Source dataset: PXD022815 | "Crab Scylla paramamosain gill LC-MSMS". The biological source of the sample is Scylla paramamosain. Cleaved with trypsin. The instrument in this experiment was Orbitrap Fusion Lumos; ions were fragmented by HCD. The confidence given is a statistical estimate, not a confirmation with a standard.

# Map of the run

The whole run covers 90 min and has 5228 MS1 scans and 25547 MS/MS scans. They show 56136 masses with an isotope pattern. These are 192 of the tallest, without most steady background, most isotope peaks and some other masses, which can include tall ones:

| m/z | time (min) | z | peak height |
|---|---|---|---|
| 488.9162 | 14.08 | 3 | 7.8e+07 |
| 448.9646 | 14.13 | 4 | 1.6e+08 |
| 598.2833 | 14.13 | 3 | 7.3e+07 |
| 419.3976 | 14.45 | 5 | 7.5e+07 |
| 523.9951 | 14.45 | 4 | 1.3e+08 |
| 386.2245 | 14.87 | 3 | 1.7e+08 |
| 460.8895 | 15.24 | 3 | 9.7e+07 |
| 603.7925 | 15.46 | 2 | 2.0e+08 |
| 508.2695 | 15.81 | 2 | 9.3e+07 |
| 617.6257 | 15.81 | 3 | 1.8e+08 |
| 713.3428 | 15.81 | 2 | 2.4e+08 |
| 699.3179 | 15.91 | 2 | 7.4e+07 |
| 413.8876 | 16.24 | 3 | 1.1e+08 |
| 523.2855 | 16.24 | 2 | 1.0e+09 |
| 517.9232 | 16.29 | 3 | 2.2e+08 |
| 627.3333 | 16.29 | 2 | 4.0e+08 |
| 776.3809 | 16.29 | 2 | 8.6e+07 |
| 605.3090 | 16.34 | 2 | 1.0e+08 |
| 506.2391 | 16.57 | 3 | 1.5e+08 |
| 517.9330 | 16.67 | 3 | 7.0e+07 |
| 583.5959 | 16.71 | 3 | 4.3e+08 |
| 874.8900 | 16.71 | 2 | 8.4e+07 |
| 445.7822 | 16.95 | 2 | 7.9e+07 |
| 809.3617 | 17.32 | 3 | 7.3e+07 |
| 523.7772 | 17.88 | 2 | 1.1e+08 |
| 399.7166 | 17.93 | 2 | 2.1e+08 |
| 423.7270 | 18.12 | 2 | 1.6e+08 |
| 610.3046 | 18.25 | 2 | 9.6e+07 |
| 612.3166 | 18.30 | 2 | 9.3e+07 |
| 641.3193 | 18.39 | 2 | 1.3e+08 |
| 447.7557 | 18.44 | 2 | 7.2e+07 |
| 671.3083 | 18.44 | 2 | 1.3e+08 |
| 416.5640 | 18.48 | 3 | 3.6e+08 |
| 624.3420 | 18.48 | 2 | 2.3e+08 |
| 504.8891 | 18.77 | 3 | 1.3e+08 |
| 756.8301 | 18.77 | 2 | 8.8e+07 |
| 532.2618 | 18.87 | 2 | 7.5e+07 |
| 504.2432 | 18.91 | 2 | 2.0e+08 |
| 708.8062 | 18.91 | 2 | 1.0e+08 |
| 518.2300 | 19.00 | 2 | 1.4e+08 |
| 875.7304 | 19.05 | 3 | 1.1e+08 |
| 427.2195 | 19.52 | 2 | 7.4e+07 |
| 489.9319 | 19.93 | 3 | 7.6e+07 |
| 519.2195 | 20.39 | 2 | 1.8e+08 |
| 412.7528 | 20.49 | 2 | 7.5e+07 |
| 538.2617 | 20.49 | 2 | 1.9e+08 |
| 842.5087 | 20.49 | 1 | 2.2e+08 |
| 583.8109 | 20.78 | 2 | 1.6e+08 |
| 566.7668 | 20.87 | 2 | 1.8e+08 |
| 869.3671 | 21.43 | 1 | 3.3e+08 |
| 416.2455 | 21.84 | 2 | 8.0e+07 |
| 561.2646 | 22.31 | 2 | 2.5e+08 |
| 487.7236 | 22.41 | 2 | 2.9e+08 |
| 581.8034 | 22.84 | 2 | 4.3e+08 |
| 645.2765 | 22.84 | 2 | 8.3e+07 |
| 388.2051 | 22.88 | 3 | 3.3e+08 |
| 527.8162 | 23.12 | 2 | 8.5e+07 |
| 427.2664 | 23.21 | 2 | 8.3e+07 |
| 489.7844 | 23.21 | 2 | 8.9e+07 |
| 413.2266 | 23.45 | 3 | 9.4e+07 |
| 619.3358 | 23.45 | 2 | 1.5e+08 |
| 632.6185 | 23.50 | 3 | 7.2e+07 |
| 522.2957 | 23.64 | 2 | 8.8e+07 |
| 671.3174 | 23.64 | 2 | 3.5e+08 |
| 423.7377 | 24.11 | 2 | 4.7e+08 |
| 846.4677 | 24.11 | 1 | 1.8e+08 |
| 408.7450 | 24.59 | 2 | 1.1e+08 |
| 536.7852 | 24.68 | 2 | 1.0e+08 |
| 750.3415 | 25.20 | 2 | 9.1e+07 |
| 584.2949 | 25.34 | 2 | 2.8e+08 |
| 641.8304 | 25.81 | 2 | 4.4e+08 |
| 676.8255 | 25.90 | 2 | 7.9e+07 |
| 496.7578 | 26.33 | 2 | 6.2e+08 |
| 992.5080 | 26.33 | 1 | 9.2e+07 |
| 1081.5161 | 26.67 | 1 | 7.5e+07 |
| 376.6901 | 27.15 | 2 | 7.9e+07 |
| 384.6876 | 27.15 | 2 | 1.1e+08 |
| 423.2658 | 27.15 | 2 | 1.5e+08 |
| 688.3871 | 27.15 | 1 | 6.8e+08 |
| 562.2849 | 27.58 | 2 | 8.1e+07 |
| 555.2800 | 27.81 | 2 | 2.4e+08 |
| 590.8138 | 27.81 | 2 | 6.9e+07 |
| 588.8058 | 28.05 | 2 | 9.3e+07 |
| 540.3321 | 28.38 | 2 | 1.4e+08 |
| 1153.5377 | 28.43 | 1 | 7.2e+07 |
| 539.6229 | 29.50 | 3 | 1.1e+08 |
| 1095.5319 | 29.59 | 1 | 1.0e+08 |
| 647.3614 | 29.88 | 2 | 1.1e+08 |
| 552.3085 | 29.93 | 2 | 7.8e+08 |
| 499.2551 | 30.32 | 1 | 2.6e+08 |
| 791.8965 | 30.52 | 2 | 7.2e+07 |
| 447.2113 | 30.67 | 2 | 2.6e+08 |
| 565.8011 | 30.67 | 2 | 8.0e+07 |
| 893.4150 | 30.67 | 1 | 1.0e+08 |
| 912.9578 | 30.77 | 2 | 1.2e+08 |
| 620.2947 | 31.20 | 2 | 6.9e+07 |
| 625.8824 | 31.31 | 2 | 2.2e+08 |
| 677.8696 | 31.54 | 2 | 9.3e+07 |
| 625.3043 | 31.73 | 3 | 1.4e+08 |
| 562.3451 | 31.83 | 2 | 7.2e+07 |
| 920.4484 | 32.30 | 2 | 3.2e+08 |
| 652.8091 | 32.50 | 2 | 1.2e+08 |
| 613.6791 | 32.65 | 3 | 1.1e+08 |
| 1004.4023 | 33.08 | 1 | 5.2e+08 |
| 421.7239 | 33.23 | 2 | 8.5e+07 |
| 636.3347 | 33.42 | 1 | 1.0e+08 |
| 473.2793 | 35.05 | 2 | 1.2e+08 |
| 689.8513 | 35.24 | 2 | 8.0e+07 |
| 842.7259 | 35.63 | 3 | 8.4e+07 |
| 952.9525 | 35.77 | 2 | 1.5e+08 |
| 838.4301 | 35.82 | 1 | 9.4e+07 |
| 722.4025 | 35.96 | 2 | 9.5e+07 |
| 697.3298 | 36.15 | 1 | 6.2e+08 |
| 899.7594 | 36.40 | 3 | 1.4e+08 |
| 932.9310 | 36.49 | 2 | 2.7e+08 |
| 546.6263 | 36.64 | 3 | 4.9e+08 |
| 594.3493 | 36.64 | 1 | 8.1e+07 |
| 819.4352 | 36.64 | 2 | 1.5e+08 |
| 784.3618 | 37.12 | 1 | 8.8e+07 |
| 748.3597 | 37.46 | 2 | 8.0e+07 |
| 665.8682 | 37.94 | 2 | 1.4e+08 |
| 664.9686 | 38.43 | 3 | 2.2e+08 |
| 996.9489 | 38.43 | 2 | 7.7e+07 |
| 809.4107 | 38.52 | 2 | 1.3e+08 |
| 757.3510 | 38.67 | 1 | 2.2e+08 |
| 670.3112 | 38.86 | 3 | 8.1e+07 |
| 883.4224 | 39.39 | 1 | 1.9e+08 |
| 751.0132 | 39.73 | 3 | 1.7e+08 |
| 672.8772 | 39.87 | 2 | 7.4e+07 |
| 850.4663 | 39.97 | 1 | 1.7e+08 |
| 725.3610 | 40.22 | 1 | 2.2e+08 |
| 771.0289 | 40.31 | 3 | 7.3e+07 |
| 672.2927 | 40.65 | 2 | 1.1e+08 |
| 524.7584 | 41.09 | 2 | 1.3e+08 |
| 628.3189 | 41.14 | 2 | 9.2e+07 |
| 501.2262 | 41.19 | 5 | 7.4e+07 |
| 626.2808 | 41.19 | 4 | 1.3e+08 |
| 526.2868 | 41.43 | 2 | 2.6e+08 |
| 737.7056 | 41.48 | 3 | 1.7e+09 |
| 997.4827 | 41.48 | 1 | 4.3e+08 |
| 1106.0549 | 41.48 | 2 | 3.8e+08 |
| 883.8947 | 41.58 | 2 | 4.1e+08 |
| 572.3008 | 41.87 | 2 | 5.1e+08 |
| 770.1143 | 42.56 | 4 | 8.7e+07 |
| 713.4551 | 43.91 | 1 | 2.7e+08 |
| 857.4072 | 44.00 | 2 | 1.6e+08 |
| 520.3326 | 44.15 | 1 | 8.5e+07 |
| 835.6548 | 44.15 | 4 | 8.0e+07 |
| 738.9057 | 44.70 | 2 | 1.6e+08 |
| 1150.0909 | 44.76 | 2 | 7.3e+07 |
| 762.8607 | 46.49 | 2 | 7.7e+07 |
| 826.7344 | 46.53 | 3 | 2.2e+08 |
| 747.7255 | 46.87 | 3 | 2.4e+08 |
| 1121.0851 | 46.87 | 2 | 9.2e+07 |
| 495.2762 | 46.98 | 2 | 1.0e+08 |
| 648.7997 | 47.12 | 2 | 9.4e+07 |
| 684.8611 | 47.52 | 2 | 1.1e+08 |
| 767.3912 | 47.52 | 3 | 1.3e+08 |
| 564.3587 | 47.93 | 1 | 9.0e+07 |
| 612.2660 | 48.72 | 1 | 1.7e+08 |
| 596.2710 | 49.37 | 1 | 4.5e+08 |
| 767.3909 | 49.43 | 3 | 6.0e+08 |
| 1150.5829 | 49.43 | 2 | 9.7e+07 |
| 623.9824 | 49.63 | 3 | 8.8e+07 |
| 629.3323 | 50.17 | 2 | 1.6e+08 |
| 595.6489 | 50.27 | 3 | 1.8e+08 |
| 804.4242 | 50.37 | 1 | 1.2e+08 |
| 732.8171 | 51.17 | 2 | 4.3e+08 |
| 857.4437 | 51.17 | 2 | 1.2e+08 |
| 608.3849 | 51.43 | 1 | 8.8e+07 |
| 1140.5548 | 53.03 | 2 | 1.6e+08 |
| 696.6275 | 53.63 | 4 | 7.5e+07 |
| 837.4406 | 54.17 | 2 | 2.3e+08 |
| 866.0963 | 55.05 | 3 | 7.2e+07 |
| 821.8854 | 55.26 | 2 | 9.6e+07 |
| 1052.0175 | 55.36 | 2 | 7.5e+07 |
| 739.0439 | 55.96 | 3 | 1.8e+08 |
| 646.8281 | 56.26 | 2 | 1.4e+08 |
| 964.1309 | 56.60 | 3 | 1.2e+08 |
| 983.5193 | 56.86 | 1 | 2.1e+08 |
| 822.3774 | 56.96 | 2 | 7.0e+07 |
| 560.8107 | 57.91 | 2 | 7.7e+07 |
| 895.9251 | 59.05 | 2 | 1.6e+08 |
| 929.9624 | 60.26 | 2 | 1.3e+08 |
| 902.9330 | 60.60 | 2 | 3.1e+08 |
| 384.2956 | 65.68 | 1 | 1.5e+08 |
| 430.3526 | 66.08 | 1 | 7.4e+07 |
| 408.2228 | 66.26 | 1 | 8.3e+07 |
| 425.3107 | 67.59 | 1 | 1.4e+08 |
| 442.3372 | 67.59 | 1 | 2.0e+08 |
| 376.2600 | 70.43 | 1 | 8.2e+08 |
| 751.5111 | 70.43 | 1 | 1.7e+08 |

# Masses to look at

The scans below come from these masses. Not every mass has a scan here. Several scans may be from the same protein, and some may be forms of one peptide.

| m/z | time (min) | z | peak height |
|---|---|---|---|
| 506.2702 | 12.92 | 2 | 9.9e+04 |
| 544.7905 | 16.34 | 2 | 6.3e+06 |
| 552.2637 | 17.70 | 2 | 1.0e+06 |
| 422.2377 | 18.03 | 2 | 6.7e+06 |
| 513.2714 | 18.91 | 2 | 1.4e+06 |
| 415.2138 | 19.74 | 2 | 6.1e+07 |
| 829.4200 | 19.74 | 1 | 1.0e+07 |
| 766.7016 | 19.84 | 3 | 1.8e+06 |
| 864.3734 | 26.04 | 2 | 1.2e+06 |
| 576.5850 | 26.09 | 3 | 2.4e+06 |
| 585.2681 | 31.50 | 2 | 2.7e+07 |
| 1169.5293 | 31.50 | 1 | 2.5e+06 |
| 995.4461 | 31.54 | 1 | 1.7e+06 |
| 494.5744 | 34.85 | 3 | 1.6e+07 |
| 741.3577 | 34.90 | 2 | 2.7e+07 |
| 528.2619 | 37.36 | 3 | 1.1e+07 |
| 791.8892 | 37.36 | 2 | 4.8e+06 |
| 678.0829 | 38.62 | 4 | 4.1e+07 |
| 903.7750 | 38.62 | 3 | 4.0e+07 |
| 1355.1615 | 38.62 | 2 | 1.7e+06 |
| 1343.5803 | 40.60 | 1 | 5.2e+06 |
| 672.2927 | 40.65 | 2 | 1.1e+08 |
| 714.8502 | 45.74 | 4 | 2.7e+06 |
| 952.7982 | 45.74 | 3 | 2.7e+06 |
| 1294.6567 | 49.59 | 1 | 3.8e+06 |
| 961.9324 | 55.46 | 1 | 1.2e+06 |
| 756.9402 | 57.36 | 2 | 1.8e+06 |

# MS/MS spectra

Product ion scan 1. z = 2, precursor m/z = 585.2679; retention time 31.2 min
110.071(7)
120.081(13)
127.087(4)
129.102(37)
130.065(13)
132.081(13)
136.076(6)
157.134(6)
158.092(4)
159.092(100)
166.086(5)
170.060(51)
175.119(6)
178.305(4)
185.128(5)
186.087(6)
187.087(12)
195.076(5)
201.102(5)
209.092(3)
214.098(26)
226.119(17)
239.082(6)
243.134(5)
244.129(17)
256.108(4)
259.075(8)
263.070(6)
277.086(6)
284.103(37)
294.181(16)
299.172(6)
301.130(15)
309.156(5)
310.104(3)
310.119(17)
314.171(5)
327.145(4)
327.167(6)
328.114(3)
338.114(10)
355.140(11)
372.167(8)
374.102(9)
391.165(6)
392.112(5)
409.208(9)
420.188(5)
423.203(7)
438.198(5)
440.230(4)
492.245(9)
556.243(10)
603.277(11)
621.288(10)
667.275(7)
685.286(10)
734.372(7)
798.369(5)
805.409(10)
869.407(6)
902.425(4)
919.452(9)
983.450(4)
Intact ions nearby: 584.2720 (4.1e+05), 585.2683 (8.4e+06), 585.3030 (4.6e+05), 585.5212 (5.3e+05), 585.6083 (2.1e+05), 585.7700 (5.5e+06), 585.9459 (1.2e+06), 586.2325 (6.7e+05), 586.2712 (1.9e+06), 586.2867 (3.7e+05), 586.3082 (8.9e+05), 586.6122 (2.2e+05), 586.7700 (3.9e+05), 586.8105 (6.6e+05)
Best hit: WNAIEM(+15.99)DKF (very high, 99%)
Protein: Hemocyanin subunit 1 (A0A0U1ZVT9)
Peak annotations:
imm F	120.081
imm W	159.092
y1	166.086
b2-NH3	284.103
y2	294.181
internal NAI	299.172
b2	301.130
internal AIE	314.171
b3-NH3	355.140
b3	372.167
internal EM(+15.99)D-H2O	374.102
internal M(+15.99)DK	391.165
internal EM(+15.99)D	392.112
y3	409.208
y4-CH4SO	492.245
y4	556.243
y5-CH4SO	621.288
y5-H2O	667.275
y5	685.286
y6-CH4SO	734.372
y6	798.369
y7-CH4SO	805.409
y7	869.407
y8-CH4SO	919.452
y8	983.450

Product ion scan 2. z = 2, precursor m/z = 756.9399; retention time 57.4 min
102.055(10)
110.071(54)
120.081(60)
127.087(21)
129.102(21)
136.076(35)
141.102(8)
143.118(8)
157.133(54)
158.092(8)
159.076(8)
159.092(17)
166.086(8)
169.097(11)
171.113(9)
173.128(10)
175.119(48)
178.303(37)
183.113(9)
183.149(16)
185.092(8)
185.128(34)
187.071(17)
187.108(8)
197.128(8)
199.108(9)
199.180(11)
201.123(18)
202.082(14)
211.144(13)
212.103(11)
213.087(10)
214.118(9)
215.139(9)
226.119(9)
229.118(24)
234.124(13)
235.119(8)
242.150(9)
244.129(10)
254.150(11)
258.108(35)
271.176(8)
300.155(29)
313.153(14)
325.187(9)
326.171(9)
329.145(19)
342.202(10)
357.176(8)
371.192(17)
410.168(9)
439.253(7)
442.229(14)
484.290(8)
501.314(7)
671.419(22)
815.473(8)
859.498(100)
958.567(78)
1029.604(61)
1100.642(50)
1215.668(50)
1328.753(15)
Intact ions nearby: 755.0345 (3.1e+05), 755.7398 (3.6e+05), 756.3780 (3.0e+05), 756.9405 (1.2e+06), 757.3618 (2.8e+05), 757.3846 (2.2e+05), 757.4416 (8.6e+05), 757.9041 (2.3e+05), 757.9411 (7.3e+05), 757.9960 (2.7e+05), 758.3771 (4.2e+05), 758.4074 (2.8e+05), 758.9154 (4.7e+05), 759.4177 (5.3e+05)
Best hit: ALLDAAVTSGLNVLR (very high, 99%)
Protein: Uncharacterized protein (O3P69_001230, A0AAW0US05)
Peak annotations:
internal AV-CO	143.118
a2	157.133
y1-NH3	158.092
internal DA-CO	159.076
internal AV	171.113
internal VT-CO	173.128
y1	175.119
internal VT-H2O	183.113
b2	185.128
internal DA	187.071
internal VT	201.123
internal NV	214.118
internal LD	229.118
internal AAV	242.150
internal DAA	258.108
y2-NH3	271.176
internal LDA	300.155
internal LLD	342.202
internal DAAV	357.176
internal LDAA	371.192
y4-NH3	484.290
y4	501.314
y6	671.419
y8	859.498
y9	958.567
y10	1029.604
y11	1100.642
y12	1215.668
y13	1328.753

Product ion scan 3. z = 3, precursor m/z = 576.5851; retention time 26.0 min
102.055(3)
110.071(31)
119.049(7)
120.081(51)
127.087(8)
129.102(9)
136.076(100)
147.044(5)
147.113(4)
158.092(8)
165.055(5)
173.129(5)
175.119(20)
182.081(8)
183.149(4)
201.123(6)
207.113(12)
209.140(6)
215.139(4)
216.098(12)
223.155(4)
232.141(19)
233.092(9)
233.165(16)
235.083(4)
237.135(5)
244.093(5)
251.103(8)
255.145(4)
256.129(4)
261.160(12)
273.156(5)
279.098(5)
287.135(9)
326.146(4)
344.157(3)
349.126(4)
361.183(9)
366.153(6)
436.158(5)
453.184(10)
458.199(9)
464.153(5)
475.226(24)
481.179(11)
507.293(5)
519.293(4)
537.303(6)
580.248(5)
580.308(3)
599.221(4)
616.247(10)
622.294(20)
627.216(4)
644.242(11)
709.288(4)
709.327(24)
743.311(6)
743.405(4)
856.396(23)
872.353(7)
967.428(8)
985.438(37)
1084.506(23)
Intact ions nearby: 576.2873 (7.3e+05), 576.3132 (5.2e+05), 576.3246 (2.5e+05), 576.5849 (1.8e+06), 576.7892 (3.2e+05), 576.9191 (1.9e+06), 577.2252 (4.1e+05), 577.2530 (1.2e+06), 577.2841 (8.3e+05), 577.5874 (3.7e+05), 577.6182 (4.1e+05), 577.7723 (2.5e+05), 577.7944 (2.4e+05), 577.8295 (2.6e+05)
Best hit: YDNNHVEFSFNEGR (very high, 99%)
Protein: Hemocyanin subunit 1 (A0A0U1ZVT9)
Peak annotations:
imm E	102.055
imm H	110.071
imm F	120.081
imm Y	136.076
y1-NH3	158.092
y1	175.119
internal HV-CO	209.140
internal NE-CO	216.098
y2	232.141
internal HV	237.135
internal NE	244.093
a2	251.103
b2	279.098
y3-NH3	344.157
y3	361.183
internal NNH	366.153
y4-NH3	458.199
y4	475.226
internal DNNH	481.179
a5	616.247
y5	622.294
b5-NH3	627.216
b5	644.242
y6	709.327
b6	743.311
y7	856.396
b7	872.353
y8-H2O	967.428
y8	985.438
y9	1084.506

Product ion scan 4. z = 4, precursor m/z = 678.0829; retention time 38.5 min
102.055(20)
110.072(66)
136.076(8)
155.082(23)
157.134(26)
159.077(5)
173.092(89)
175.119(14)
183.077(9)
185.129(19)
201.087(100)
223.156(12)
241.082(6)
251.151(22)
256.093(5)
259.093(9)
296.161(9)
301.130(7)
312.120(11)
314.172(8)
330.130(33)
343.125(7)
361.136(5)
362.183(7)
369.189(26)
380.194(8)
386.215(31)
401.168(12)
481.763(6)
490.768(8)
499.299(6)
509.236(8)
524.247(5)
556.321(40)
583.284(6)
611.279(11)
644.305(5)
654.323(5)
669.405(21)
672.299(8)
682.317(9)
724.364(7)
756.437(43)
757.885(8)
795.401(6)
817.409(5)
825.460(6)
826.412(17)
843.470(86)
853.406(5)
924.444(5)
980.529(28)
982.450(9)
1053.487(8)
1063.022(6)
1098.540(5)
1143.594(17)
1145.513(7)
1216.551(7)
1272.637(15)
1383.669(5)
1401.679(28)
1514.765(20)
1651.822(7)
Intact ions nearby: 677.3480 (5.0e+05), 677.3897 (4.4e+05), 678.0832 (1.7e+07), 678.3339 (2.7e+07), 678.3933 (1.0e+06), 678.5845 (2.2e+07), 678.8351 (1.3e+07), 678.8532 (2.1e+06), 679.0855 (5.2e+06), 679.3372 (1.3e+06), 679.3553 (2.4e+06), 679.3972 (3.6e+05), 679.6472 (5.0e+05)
Best hit: AEEALASGSELHLEEYHSSLGLPNR (very high, 99%)
Protein: Hemocyanin subunit 1 (A0A0U1ZVT9)
Peak annotations:
imm E	102.055
imm H	110.072
imm Y	136.076
internal AL-CO	157.134
internal AS	159.077
a2	173.092
y1	175.119
b2-H2O	183.077
internal AL	185.129
b2	201.087
internal LH-CO	223.156
internal EE-H2O	241.082
internal LH	251.151
internal EE	259.093
internal EAL-H2O	296.161
internal YH	301.130
b3-H2O	312.120
internal EAL	314.172
b3	330.130
internal SGSE	361.136
internal ELH-H2O	362.183
y3-NH3	369.189
internal ELH	380.194
y3	386.215
b4	401.168
y9-H2O++	481.763
y9++	490.768
y4	499.299
internal HLEE	509.236
y5	556.321
y6	669.405
y7	756.437
y13++	757.885
y14-H2O++	817.409
y8-H2O	825.460
y14++	826.412
y8	843.470
y9	980.529
y19++	1063.022
y20++	1098.540
y10	1143.594
y11	1272.637
y12-H2O	1383.669
y12	1401.679
y13	1514.765
y14	1651.822

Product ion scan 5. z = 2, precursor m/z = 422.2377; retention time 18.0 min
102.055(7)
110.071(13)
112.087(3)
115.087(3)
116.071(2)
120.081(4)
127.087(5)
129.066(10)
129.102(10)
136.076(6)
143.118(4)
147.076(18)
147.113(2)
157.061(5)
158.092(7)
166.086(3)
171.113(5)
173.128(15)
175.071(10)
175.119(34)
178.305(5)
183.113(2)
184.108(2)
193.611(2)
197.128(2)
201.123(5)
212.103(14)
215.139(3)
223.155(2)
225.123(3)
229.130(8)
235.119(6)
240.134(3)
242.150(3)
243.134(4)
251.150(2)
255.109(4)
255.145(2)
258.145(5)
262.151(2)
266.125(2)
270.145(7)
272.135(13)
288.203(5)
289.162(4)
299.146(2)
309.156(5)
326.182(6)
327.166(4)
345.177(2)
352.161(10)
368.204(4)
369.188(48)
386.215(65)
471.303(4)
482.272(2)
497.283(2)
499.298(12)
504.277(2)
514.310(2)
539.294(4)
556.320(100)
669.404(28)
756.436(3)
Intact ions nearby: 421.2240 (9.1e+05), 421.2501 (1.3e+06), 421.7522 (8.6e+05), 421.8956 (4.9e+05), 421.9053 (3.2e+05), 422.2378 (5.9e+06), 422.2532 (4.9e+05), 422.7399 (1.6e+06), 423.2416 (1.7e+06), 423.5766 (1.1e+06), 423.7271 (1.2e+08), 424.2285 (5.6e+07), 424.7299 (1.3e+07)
Relative to scan 4, this peptide measures about 1865.84 Da lighter. The peaks in common include scan 4's y1, y3, y4, y5, y6 and y7.
Best hit: SSLGLPNR (very high, 99%)
Protein: Hemocyanin subunit 1 (A0A0U1ZVT9)
Peak annotations:
imm R-NH3	112.087
internal LG-CO	143.118
a2	147.076
b2-H2O	157.061
y1-NH3	158.092
internal LG	171.113
internal SL-CO	173.128
b2	175.071
y1	175.119
internal SL-H2O	183.113
internal PN-CO	184.108
internal SL	201.123
internal PN	212.103
internal SLG-H2O	240.134
internal SLG	258.145
b3-H2O	270.145
y2-NH3	272.135
y2	289.162
b4-H2O	327.166
b4	345.177
y3-H2O	368.204
y3-NH3	369.188
y3	386.215
y4-NH3	482.272
y4	499.298
y5-NH3	539.294
y5	556.320
y6	669.404
y7	756.436

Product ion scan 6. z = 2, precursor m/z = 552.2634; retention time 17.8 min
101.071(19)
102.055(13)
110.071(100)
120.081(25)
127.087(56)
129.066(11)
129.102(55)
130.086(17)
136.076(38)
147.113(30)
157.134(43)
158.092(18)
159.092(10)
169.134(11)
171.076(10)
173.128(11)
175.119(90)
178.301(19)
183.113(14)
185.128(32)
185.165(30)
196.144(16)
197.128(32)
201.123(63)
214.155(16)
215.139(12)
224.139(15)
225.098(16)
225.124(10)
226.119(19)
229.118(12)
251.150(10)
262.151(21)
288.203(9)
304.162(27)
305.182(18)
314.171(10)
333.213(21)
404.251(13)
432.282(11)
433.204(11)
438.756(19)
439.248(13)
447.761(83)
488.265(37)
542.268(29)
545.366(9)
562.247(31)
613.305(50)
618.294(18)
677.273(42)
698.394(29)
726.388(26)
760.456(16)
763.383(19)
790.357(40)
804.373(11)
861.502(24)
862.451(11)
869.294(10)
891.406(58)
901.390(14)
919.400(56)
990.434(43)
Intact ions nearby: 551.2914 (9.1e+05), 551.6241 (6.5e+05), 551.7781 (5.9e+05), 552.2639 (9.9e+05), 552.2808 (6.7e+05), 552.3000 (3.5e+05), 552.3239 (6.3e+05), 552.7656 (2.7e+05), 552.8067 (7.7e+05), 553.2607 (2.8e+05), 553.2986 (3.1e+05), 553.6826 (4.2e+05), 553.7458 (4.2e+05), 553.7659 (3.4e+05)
Best hit: LAELDEEER (very high, 99%)
Protein: Obg-like ATPase 1 (O3P69_020705, A0AAW0TPB7)
Peak annotations:
imm E	102.055
a2	157.134
y1-NH3	158.092
y1	175.119
b2	185.128
y2	304.162
b3	314.171
y3	433.204
y4	562.247
y5	677.273
y6	790.357
y7-H2O	901.390
y7	919.400
y8	990.434

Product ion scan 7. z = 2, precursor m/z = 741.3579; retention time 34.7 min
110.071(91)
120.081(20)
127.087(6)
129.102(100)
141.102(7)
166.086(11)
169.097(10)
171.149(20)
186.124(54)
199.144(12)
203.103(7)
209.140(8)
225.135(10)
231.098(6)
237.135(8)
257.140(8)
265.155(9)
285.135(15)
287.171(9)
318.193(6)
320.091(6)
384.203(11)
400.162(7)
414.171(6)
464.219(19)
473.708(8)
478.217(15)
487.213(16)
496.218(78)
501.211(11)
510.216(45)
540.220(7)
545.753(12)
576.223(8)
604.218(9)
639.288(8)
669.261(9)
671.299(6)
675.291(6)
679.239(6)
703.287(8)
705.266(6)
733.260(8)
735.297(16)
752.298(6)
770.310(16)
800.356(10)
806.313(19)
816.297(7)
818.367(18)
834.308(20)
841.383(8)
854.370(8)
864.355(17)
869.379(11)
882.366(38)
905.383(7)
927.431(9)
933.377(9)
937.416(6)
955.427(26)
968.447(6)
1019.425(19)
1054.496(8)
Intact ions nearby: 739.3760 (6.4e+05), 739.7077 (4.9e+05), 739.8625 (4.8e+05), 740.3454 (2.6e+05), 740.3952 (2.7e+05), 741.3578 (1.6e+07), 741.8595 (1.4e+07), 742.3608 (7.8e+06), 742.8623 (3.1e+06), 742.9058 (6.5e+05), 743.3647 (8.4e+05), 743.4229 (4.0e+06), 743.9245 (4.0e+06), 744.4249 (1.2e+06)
Best hit: GKTEGM(+15.99)DFHVVVF (very high, 99%)
Protein: Hemocyanin subunit 1 (A0A0U1ZVT9)
Peak annotations:
imm H	110.071
imm F	120.081
y1	166.086
b2-NH3	169.097
b2	186.124
y2	265.155
b3	287.171
internal GM(+15.99)D	320.091
internal FHV	384.203
internal DFH	400.162
b9-H2O++	501.211
b9++	510.216
b7-CH4SO	671.299
b7	735.297
b8-CH4SO	818.367
a8	854.370
b8-H2O	864.355
b8	882.366
b9-CH4SO	955.427
b9	1019.425
b10-CH4SO	1054.496

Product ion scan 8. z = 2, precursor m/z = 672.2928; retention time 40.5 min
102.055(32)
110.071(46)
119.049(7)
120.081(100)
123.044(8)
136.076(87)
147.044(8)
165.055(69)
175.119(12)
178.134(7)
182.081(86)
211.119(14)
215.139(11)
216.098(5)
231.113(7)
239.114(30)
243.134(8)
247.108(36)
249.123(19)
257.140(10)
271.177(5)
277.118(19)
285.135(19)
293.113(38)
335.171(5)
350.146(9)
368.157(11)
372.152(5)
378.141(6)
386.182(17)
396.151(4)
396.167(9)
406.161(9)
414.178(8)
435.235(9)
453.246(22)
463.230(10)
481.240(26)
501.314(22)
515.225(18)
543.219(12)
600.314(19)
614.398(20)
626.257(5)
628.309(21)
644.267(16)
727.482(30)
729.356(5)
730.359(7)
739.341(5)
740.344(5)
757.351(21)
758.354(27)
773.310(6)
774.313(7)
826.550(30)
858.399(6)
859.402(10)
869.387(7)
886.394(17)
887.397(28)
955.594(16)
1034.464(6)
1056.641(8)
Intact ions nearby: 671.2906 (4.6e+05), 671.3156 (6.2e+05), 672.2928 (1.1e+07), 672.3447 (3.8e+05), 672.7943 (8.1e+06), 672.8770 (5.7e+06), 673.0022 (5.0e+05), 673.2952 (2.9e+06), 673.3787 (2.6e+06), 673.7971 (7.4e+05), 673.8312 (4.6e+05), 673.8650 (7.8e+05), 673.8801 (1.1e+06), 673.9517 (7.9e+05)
Best hit: LETHFEEFEY (very high, 99%)
Protein: Hemocyanin subunit 1 (A0A0U1ZVT9)
Peak annotations:
imm E	102.055
imm H	110.071
imm F	120.081
imm Y	136.076
y1	182.081
a2	215.139
b2	243.134
y2-H2O	293.113
internal ETH-H2O	350.146
internal ETH	368.157
internal THF	386.182
internal HFE-H2O	396.167
internal FEE	406.161
internal HFE	414.178
a4	453.246
b4-H2O	463.230
b4	481.240
internal ETHF	515.225
internal HFEE	543.219
a5	600.314
b5	628.309
a6	729.356
b6-H2O	739.341
b6	757.351
a7	858.399
b7	886.394

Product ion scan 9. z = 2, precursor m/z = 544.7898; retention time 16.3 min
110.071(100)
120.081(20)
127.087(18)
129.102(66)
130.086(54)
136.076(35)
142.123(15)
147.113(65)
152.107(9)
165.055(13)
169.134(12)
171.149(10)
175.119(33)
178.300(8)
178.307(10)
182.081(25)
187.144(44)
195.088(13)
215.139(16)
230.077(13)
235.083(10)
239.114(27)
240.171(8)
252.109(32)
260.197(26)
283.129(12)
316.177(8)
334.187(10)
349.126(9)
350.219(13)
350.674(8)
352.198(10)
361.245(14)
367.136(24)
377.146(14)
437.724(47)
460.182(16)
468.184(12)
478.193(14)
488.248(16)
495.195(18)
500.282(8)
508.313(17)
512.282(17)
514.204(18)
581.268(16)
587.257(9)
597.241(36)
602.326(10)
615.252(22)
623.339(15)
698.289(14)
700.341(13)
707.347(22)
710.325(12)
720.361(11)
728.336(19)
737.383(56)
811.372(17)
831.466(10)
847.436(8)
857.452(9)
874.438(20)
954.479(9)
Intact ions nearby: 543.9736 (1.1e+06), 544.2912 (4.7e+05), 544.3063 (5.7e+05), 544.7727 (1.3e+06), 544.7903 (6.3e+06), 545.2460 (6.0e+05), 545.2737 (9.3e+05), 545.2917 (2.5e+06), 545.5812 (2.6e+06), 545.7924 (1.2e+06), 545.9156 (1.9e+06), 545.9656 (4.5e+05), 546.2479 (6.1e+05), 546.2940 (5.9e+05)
Best hit: LTHNDFTLK (very high, 99%)
Protein: Hemocyanin subunit 1 (A0A0U1ZVT9)
Peak annotations:
imm H	110.071
imm F	120.081
y1-H2O	129.102
y1-NH3	130.086
y1	147.113
a2	187.144
b2	215.139
internal ND	230.077
internal TH	239.114
internal HN	252.109
y2	260.197
b3-H2O	334.187
b3	352.198
y3	361.245
internal HND	367.136
internal NDF	377.146
y7++	437.724
internal THND	468.184
internal NDFT	478.193
y8++	488.248
y4	508.313
internal HNDF	514.204
b5	581.268
y5	623.339
a6	700.341
b6-H2O	710.325
y6-NH3	720.361
b6	728.336
y6	737.383
b7-H2O	811.372
y7	874.438

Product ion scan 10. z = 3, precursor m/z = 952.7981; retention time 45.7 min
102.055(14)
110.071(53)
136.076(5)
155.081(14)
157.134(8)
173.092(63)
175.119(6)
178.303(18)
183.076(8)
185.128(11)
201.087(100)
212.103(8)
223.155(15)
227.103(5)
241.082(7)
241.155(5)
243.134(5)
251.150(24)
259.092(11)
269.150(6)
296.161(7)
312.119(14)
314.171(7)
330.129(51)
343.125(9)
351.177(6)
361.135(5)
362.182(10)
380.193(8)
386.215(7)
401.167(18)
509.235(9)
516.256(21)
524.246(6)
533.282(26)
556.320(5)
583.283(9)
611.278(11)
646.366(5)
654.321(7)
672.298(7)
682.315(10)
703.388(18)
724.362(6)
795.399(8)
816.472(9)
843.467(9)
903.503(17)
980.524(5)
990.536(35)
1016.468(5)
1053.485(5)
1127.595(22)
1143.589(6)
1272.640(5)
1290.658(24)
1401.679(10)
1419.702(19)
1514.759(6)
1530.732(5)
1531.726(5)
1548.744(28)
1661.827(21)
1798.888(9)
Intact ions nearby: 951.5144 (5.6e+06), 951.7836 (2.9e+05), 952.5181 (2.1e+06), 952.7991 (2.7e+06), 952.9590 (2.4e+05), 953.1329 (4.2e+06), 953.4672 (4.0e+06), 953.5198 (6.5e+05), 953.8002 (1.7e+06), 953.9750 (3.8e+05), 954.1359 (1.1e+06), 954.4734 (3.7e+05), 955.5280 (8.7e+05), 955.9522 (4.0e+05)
Against scan 4, this peptide measures about 147.07 Da heavier. The peaks in common include that scan's b2, b3 and b4. Shifted by that mass: scan 4's y3 to 533.282 (y4 here), y4 to 646.366 (y5 here), y5 to 703.388 (y6 here), y6 to 816.472 (y7 here), y7 to 903.503 (y8 here).
Best hit: AEEALASGSELHLEEYHSSLGLPNRF (very high, 99%)
Protein: Hemocyanin subunit 1 (A0A0U1ZVT9)
Peak annotations:
imm E	102.055
imm H	110.071
imm Y	136.076
internal AL-CO	157.134
a2	173.092
b2-H2O	183.076
internal AL	185.128
b2	201.087
internal PN	212.103
internal LH-CO	223.155
internal EE-H2O	241.082
internal EL	243.134
internal LH	251.150
internal EE	259.092
internal EAL-H2O	296.161
b3-H2O	312.119
internal EAL	314.171
b3	330.129
internal SGSE	361.135
internal ELH-H2O	362.182
internal ELH	380.193
b4	401.167
internal HLEE	509.235
y4-NH3	516.256
y4	533.282
y5	646.366
y6	703.388
y7	816.472
y8	903.503
y9	990.536
y10	1127.595
y11-H2O	1272.640
y11	1290.658
y12-H2O	1401.679
y12	1419.702
y13-H2O	1530.732
y13-NH3	1531.726
y13	1548.744
y14	1661.827
y15	1798.888

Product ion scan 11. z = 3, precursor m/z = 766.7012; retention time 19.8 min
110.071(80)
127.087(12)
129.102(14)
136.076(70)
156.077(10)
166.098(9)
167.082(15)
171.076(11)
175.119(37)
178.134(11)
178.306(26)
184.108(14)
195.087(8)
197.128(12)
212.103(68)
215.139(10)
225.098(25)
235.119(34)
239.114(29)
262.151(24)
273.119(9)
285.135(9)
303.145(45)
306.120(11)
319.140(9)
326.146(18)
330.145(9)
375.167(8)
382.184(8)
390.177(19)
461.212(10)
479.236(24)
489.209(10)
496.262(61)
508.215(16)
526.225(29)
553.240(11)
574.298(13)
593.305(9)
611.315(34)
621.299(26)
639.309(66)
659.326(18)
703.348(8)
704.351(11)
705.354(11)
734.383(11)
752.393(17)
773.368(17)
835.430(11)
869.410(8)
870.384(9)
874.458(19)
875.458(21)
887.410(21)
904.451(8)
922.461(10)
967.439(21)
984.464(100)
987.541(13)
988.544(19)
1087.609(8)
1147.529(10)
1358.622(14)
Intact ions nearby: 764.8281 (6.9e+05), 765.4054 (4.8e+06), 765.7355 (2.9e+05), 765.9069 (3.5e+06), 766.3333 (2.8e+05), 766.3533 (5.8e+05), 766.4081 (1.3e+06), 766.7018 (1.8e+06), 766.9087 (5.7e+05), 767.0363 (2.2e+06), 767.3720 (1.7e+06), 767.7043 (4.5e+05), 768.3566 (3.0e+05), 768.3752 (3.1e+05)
Best hit: none found

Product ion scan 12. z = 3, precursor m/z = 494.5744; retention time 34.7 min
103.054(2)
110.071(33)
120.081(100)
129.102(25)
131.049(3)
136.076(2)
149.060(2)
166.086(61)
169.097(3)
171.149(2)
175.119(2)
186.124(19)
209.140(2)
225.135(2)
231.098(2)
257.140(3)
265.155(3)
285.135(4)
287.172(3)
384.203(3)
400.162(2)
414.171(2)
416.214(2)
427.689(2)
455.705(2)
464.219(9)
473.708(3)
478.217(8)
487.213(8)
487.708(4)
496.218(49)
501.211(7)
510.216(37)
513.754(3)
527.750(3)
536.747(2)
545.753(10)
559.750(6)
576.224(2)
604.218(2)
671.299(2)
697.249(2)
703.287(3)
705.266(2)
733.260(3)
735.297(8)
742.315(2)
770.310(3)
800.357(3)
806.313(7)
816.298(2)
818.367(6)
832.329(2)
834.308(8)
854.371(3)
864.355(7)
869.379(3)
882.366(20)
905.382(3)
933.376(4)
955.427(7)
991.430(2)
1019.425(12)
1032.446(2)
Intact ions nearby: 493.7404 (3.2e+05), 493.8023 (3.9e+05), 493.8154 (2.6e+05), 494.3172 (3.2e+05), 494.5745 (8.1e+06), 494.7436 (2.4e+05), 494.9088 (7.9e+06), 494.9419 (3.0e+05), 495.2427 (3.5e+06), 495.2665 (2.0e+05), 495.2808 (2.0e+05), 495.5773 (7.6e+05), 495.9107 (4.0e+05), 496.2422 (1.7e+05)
The same neutral mass as scan 7, at another charge and at about the same time. The peaks in common include scan 7's b2, b3, b7, b8, b9, b9++, y1 and y2.
Best hit: GKTEGM(+15.99)DFHVVVF (very high, 99%)
Protein: Hemocyanin subunit 1 (A0A0U1ZVT9)
Peak annotations:
imm H	110.071
imm F	120.081
y1	166.086
b2-NH3	169.097
b2	186.124
internal TE	231.098
internal FH-CO	257.140
y2	265.155
internal FH	285.135
b3	287.172
internal FHV	384.203
internal DFH	400.162
b4	416.214
b9-H2O++	501.211
b9++	510.216
b10++	559.750
b7-CH4SO	671.299
b7	735.297
b8-CH4SO	818.367
a8	854.371
b8-H2O	864.355
b8	882.366
b9-CH4SO	955.427
a9	991.430
b9	1019.425

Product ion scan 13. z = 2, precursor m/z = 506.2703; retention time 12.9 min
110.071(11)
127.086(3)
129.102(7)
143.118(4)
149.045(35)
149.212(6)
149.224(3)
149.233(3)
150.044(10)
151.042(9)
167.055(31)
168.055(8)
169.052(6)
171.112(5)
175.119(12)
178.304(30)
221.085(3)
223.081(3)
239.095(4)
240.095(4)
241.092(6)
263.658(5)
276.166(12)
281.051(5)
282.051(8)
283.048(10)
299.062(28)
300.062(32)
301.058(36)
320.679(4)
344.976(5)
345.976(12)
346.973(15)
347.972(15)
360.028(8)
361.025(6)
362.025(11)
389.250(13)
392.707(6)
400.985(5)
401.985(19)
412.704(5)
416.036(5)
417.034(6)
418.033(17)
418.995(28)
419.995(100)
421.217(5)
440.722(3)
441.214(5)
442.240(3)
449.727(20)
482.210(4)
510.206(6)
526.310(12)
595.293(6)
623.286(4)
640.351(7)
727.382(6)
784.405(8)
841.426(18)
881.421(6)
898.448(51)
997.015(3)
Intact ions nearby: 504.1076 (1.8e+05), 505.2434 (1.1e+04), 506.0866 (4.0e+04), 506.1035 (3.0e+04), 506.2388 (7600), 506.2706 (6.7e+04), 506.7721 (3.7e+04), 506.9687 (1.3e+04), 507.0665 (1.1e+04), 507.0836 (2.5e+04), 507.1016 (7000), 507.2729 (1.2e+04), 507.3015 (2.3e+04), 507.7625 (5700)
Best hit: LGGGSNHITR (very high, 99%)
Protein: Hemocyanin subunit 1 (A0A0U1ZVT9)
Peak annotations:
imm H	110.071
a2	143.118
b2	171.112
y1	175.119
y2	276.166
y5++	320.679
y3	389.250
y7++	392.707
y8-NH3++	412.704
y8++	421.217
y9-H2O++	440.722
y9-NH3++	441.214
y9++	449.727
y4	526.310
a7	595.293
b7	623.286
y5	640.351
y6	727.382
y7	784.405
y8	841.426
y9-NH3	881.421
y9	898.448

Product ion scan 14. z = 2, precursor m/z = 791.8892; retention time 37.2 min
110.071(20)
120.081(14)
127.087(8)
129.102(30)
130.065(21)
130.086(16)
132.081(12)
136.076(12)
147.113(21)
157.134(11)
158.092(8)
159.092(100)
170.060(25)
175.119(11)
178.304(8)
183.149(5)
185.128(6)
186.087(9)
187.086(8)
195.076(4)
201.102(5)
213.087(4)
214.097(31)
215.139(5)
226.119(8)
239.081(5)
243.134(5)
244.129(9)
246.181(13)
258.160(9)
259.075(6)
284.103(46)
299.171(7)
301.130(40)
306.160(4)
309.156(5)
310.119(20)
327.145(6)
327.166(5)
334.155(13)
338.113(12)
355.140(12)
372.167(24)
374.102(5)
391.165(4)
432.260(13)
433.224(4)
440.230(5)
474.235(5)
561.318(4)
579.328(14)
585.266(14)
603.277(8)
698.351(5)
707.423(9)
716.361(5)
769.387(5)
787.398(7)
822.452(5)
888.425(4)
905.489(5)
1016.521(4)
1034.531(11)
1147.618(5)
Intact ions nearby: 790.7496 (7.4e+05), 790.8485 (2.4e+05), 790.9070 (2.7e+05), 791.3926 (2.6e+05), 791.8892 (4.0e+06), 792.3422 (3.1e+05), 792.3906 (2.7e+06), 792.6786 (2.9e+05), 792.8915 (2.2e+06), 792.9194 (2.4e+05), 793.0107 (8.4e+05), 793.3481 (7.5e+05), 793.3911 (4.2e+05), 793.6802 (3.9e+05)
Against scan 1, this peptide measures about 413.24 Da heavier. Shared peaks include scan 1's b2 and b3. Moved by the same mass: scan 1's y1 to 579.328 (y4 here), y2 to 707.423 (y5 here), y3 to 822.452 (y6 here).
Best hit: WNAIEM(+15.99)DKFWVK (very high, 99%)
Protein: Hemocyanin subunit 1 (A0A0U1ZVT9)
Peak annotations:
imm F	120.081
y1-H2O	129.102
y1-NH3	130.086
y1	147.113
internal AI-CO	157.134
internal NA-CO	158.092
imm W	159.092
internal AI	185.128
internal NA	186.087
internal IE-CO	215.139
internal IE	243.134
internal DK	244.129
y2	246.181
b2-NH3	284.103
internal NAI	299.171
b2	301.130
internal FW-CO	306.160
internal FW	334.155
b3-NH3	355.140
b3	372.167
internal M(+15.99)DK	391.165
y3	432.260
internal FWV	433.224
y4-H2O	561.318
y4	579.328
y5	707.423
y6	822.452
y7-CH4SO	905.489
y8-CH4SO	1034.531
y9-CH4SO	1147.618

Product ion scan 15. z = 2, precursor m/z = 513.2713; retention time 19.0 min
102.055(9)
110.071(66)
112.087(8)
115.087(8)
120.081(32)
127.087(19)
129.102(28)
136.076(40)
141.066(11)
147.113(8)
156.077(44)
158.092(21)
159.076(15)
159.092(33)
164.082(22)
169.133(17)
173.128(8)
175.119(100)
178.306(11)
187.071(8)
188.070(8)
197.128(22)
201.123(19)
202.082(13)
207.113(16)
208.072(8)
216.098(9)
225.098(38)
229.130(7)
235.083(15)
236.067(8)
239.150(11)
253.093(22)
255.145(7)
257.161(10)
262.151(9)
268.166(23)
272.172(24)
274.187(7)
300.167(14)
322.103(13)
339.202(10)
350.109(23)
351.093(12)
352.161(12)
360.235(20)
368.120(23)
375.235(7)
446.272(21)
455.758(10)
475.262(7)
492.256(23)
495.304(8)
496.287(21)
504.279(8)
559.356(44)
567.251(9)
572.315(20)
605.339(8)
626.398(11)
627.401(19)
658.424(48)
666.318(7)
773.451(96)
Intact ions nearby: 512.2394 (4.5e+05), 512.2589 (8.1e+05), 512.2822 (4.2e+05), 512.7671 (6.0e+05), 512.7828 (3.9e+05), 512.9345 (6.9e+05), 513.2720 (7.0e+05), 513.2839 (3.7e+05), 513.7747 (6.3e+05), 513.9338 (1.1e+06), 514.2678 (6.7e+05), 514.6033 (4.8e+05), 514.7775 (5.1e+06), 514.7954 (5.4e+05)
Best hit: DHDVLATVR (very high, 99%)
Protein: Hemocyanin subunit 1 (A0A0U1ZVT9)
Peak annotations:
imm H	110.071
imm R-NH3	112.087
y1-NH3	158.092
internal TV-CO	173.128
y1	175.119
internal TV	201.123
a2	225.098
b2-H2O	235.083
b2	253.093
y2-NH3	257.161
y2	274.187
b3-H2O	350.109
internal HDV	352.161
b3	368.120
y3	375.235
y4	446.272
y8++	455.758
y5	559.356
y6	658.424
y7	773.451

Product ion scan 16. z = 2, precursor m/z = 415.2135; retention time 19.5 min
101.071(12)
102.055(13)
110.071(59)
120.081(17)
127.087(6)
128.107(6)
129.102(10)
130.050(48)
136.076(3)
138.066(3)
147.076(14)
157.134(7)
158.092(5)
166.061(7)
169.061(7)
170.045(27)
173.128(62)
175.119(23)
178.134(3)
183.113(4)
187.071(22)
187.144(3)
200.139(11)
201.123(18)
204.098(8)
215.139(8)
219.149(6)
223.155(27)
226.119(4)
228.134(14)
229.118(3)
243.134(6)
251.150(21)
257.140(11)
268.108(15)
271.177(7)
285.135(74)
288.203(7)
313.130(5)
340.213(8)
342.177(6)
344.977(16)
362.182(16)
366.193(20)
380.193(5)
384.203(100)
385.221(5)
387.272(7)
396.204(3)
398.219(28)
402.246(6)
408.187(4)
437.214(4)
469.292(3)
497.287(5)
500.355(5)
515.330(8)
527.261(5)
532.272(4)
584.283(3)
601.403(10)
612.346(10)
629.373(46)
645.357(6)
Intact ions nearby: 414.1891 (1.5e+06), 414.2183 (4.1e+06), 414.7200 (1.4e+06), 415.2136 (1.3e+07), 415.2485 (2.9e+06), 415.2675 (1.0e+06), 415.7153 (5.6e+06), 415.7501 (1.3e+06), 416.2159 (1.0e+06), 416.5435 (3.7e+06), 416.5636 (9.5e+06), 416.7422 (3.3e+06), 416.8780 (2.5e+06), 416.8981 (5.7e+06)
Best hit: VFHIEGQ (high, 85%); else other (very low, 15%)
Protein: Hemocyanin subunit 1 (A0A0U1ZVT9)
Peak annotations:
imm Q	101.071
imm E	102.055
imm H	110.071
imm F	120.081
y1-NH3	130.050
y1	147.076
y2-NH3	187.071
y2	204.098
a2	219.149
b6++	342.177
internal HIE-H2O	362.182
b3-H2O	366.193
internal HIE	380.193
b3	384.203
internal FHI	398.219
internal HIEG	437.214
a4	469.292
b4	497.287
internal FHIE	527.261

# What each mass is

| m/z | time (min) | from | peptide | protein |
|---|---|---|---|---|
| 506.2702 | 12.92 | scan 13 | LGGGSNHITR | Hemocyanin subunit 1 (A0A0U1ZVT9) |
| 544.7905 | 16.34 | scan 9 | LTHNDFTLK | Hemocyanin subunit 1 (A0A0U1ZVT9) |
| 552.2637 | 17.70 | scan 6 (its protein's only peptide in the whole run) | LAELDEEER | Obg-like ATPase 1 (A0AAW0TPB7) (rests on one peptide) |
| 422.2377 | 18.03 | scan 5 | SSLGLPNR | Hemocyanin subunit 1 (A0A0U1ZVT9) |
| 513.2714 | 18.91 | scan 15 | DHDVLATVR | Hemocyanin subunit 1 (A0A0U1ZVT9) |
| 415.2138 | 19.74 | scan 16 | VFHIEGQ | Hemocyanin subunit 1 (A0A0U1ZVT9) |
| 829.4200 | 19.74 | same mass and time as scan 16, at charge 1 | VFHIEGQ | Hemocyanin subunit 1 (A0A0U1ZVT9) |
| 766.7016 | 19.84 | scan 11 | unassigned | - |
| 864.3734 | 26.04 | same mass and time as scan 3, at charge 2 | YDNNHVEFSFNEGR | Hemocyanin subunit 1 (A0A0U1ZVT9) |
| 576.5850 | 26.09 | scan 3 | YDNNHVEFSFNEGR | Hemocyanin subunit 1 (A0A0U1ZVT9) |
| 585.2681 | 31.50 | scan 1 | WNAIEM(+15.99)DKF | Hemocyanin subunit 1 (A0A0U1ZVT9) |
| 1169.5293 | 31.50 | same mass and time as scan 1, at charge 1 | WNAIEM(+15.99)DKF | Hemocyanin subunit 1 (A0A0U1ZVT9) |
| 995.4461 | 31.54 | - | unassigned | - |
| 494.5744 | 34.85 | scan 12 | GKTEGM(+15.99)DFHVVVF | Hemocyanin subunit 1 (A0A0U1ZVT9) |
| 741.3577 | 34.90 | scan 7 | GKTEGM(+15.99)DFHVVVF | Hemocyanin subunit 1 (A0A0U1ZVT9) |
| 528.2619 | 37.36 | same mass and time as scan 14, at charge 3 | WNAIEM(+15.99)DKFWVK | Hemocyanin subunit 1 (A0A0U1ZVT9) |
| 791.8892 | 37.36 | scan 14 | WNAIEM(+15.99)DKFWVK | Hemocyanin subunit 1 (A0A0U1ZVT9) |
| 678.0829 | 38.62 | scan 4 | AEEALASGSELHLEEYHSSLGLPNR | Hemocyanin subunit 1 (A0A0U1ZVT9) |
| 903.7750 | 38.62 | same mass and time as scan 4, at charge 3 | AEEALASGSELHLEEYHSSLGLPNR | Hemocyanin subunit 1 (A0A0U1ZVT9) |
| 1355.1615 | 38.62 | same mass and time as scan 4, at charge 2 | AEEALASGSELHLEEYHSSLGLPNR | Hemocyanin subunit 1 (A0A0U1ZVT9) |
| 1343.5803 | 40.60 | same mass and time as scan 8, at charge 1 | LETHFEEFEY | Hemocyanin subunit 1 (A0A0U1ZVT9) |
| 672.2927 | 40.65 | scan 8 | LETHFEEFEY | Hemocyanin subunit 1 (A0A0U1ZVT9) |
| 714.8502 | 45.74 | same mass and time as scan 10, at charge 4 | AEEALASGSELHLEEYHSSLGLPNRF | Hemocyanin subunit 1 (A0A0U1ZVT9) |
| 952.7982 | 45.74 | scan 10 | AEEALASGSELHLEEYHSSLGLPNRF | Hemocyanin subunit 1 (A0A0U1ZVT9) |
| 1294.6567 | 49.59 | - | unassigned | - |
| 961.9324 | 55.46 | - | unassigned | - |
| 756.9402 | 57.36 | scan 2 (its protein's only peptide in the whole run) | ALLDAAVTSGLNVLR | Uncharacterized protein (A0AAW0US05) (rests on one peptide) |

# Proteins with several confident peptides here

- Scans 1, 3, 4, 5, 7, 8, 9, 10, 12, 13, 14, 15 and 16: 12 peptides of Hemocyanin subunit 1 (A0A0U1ZVT9). These scans cover residues 445-454, 478-486, 494-502, 509-544, 566-591, 596-608 and 670-676 of its 676 residues.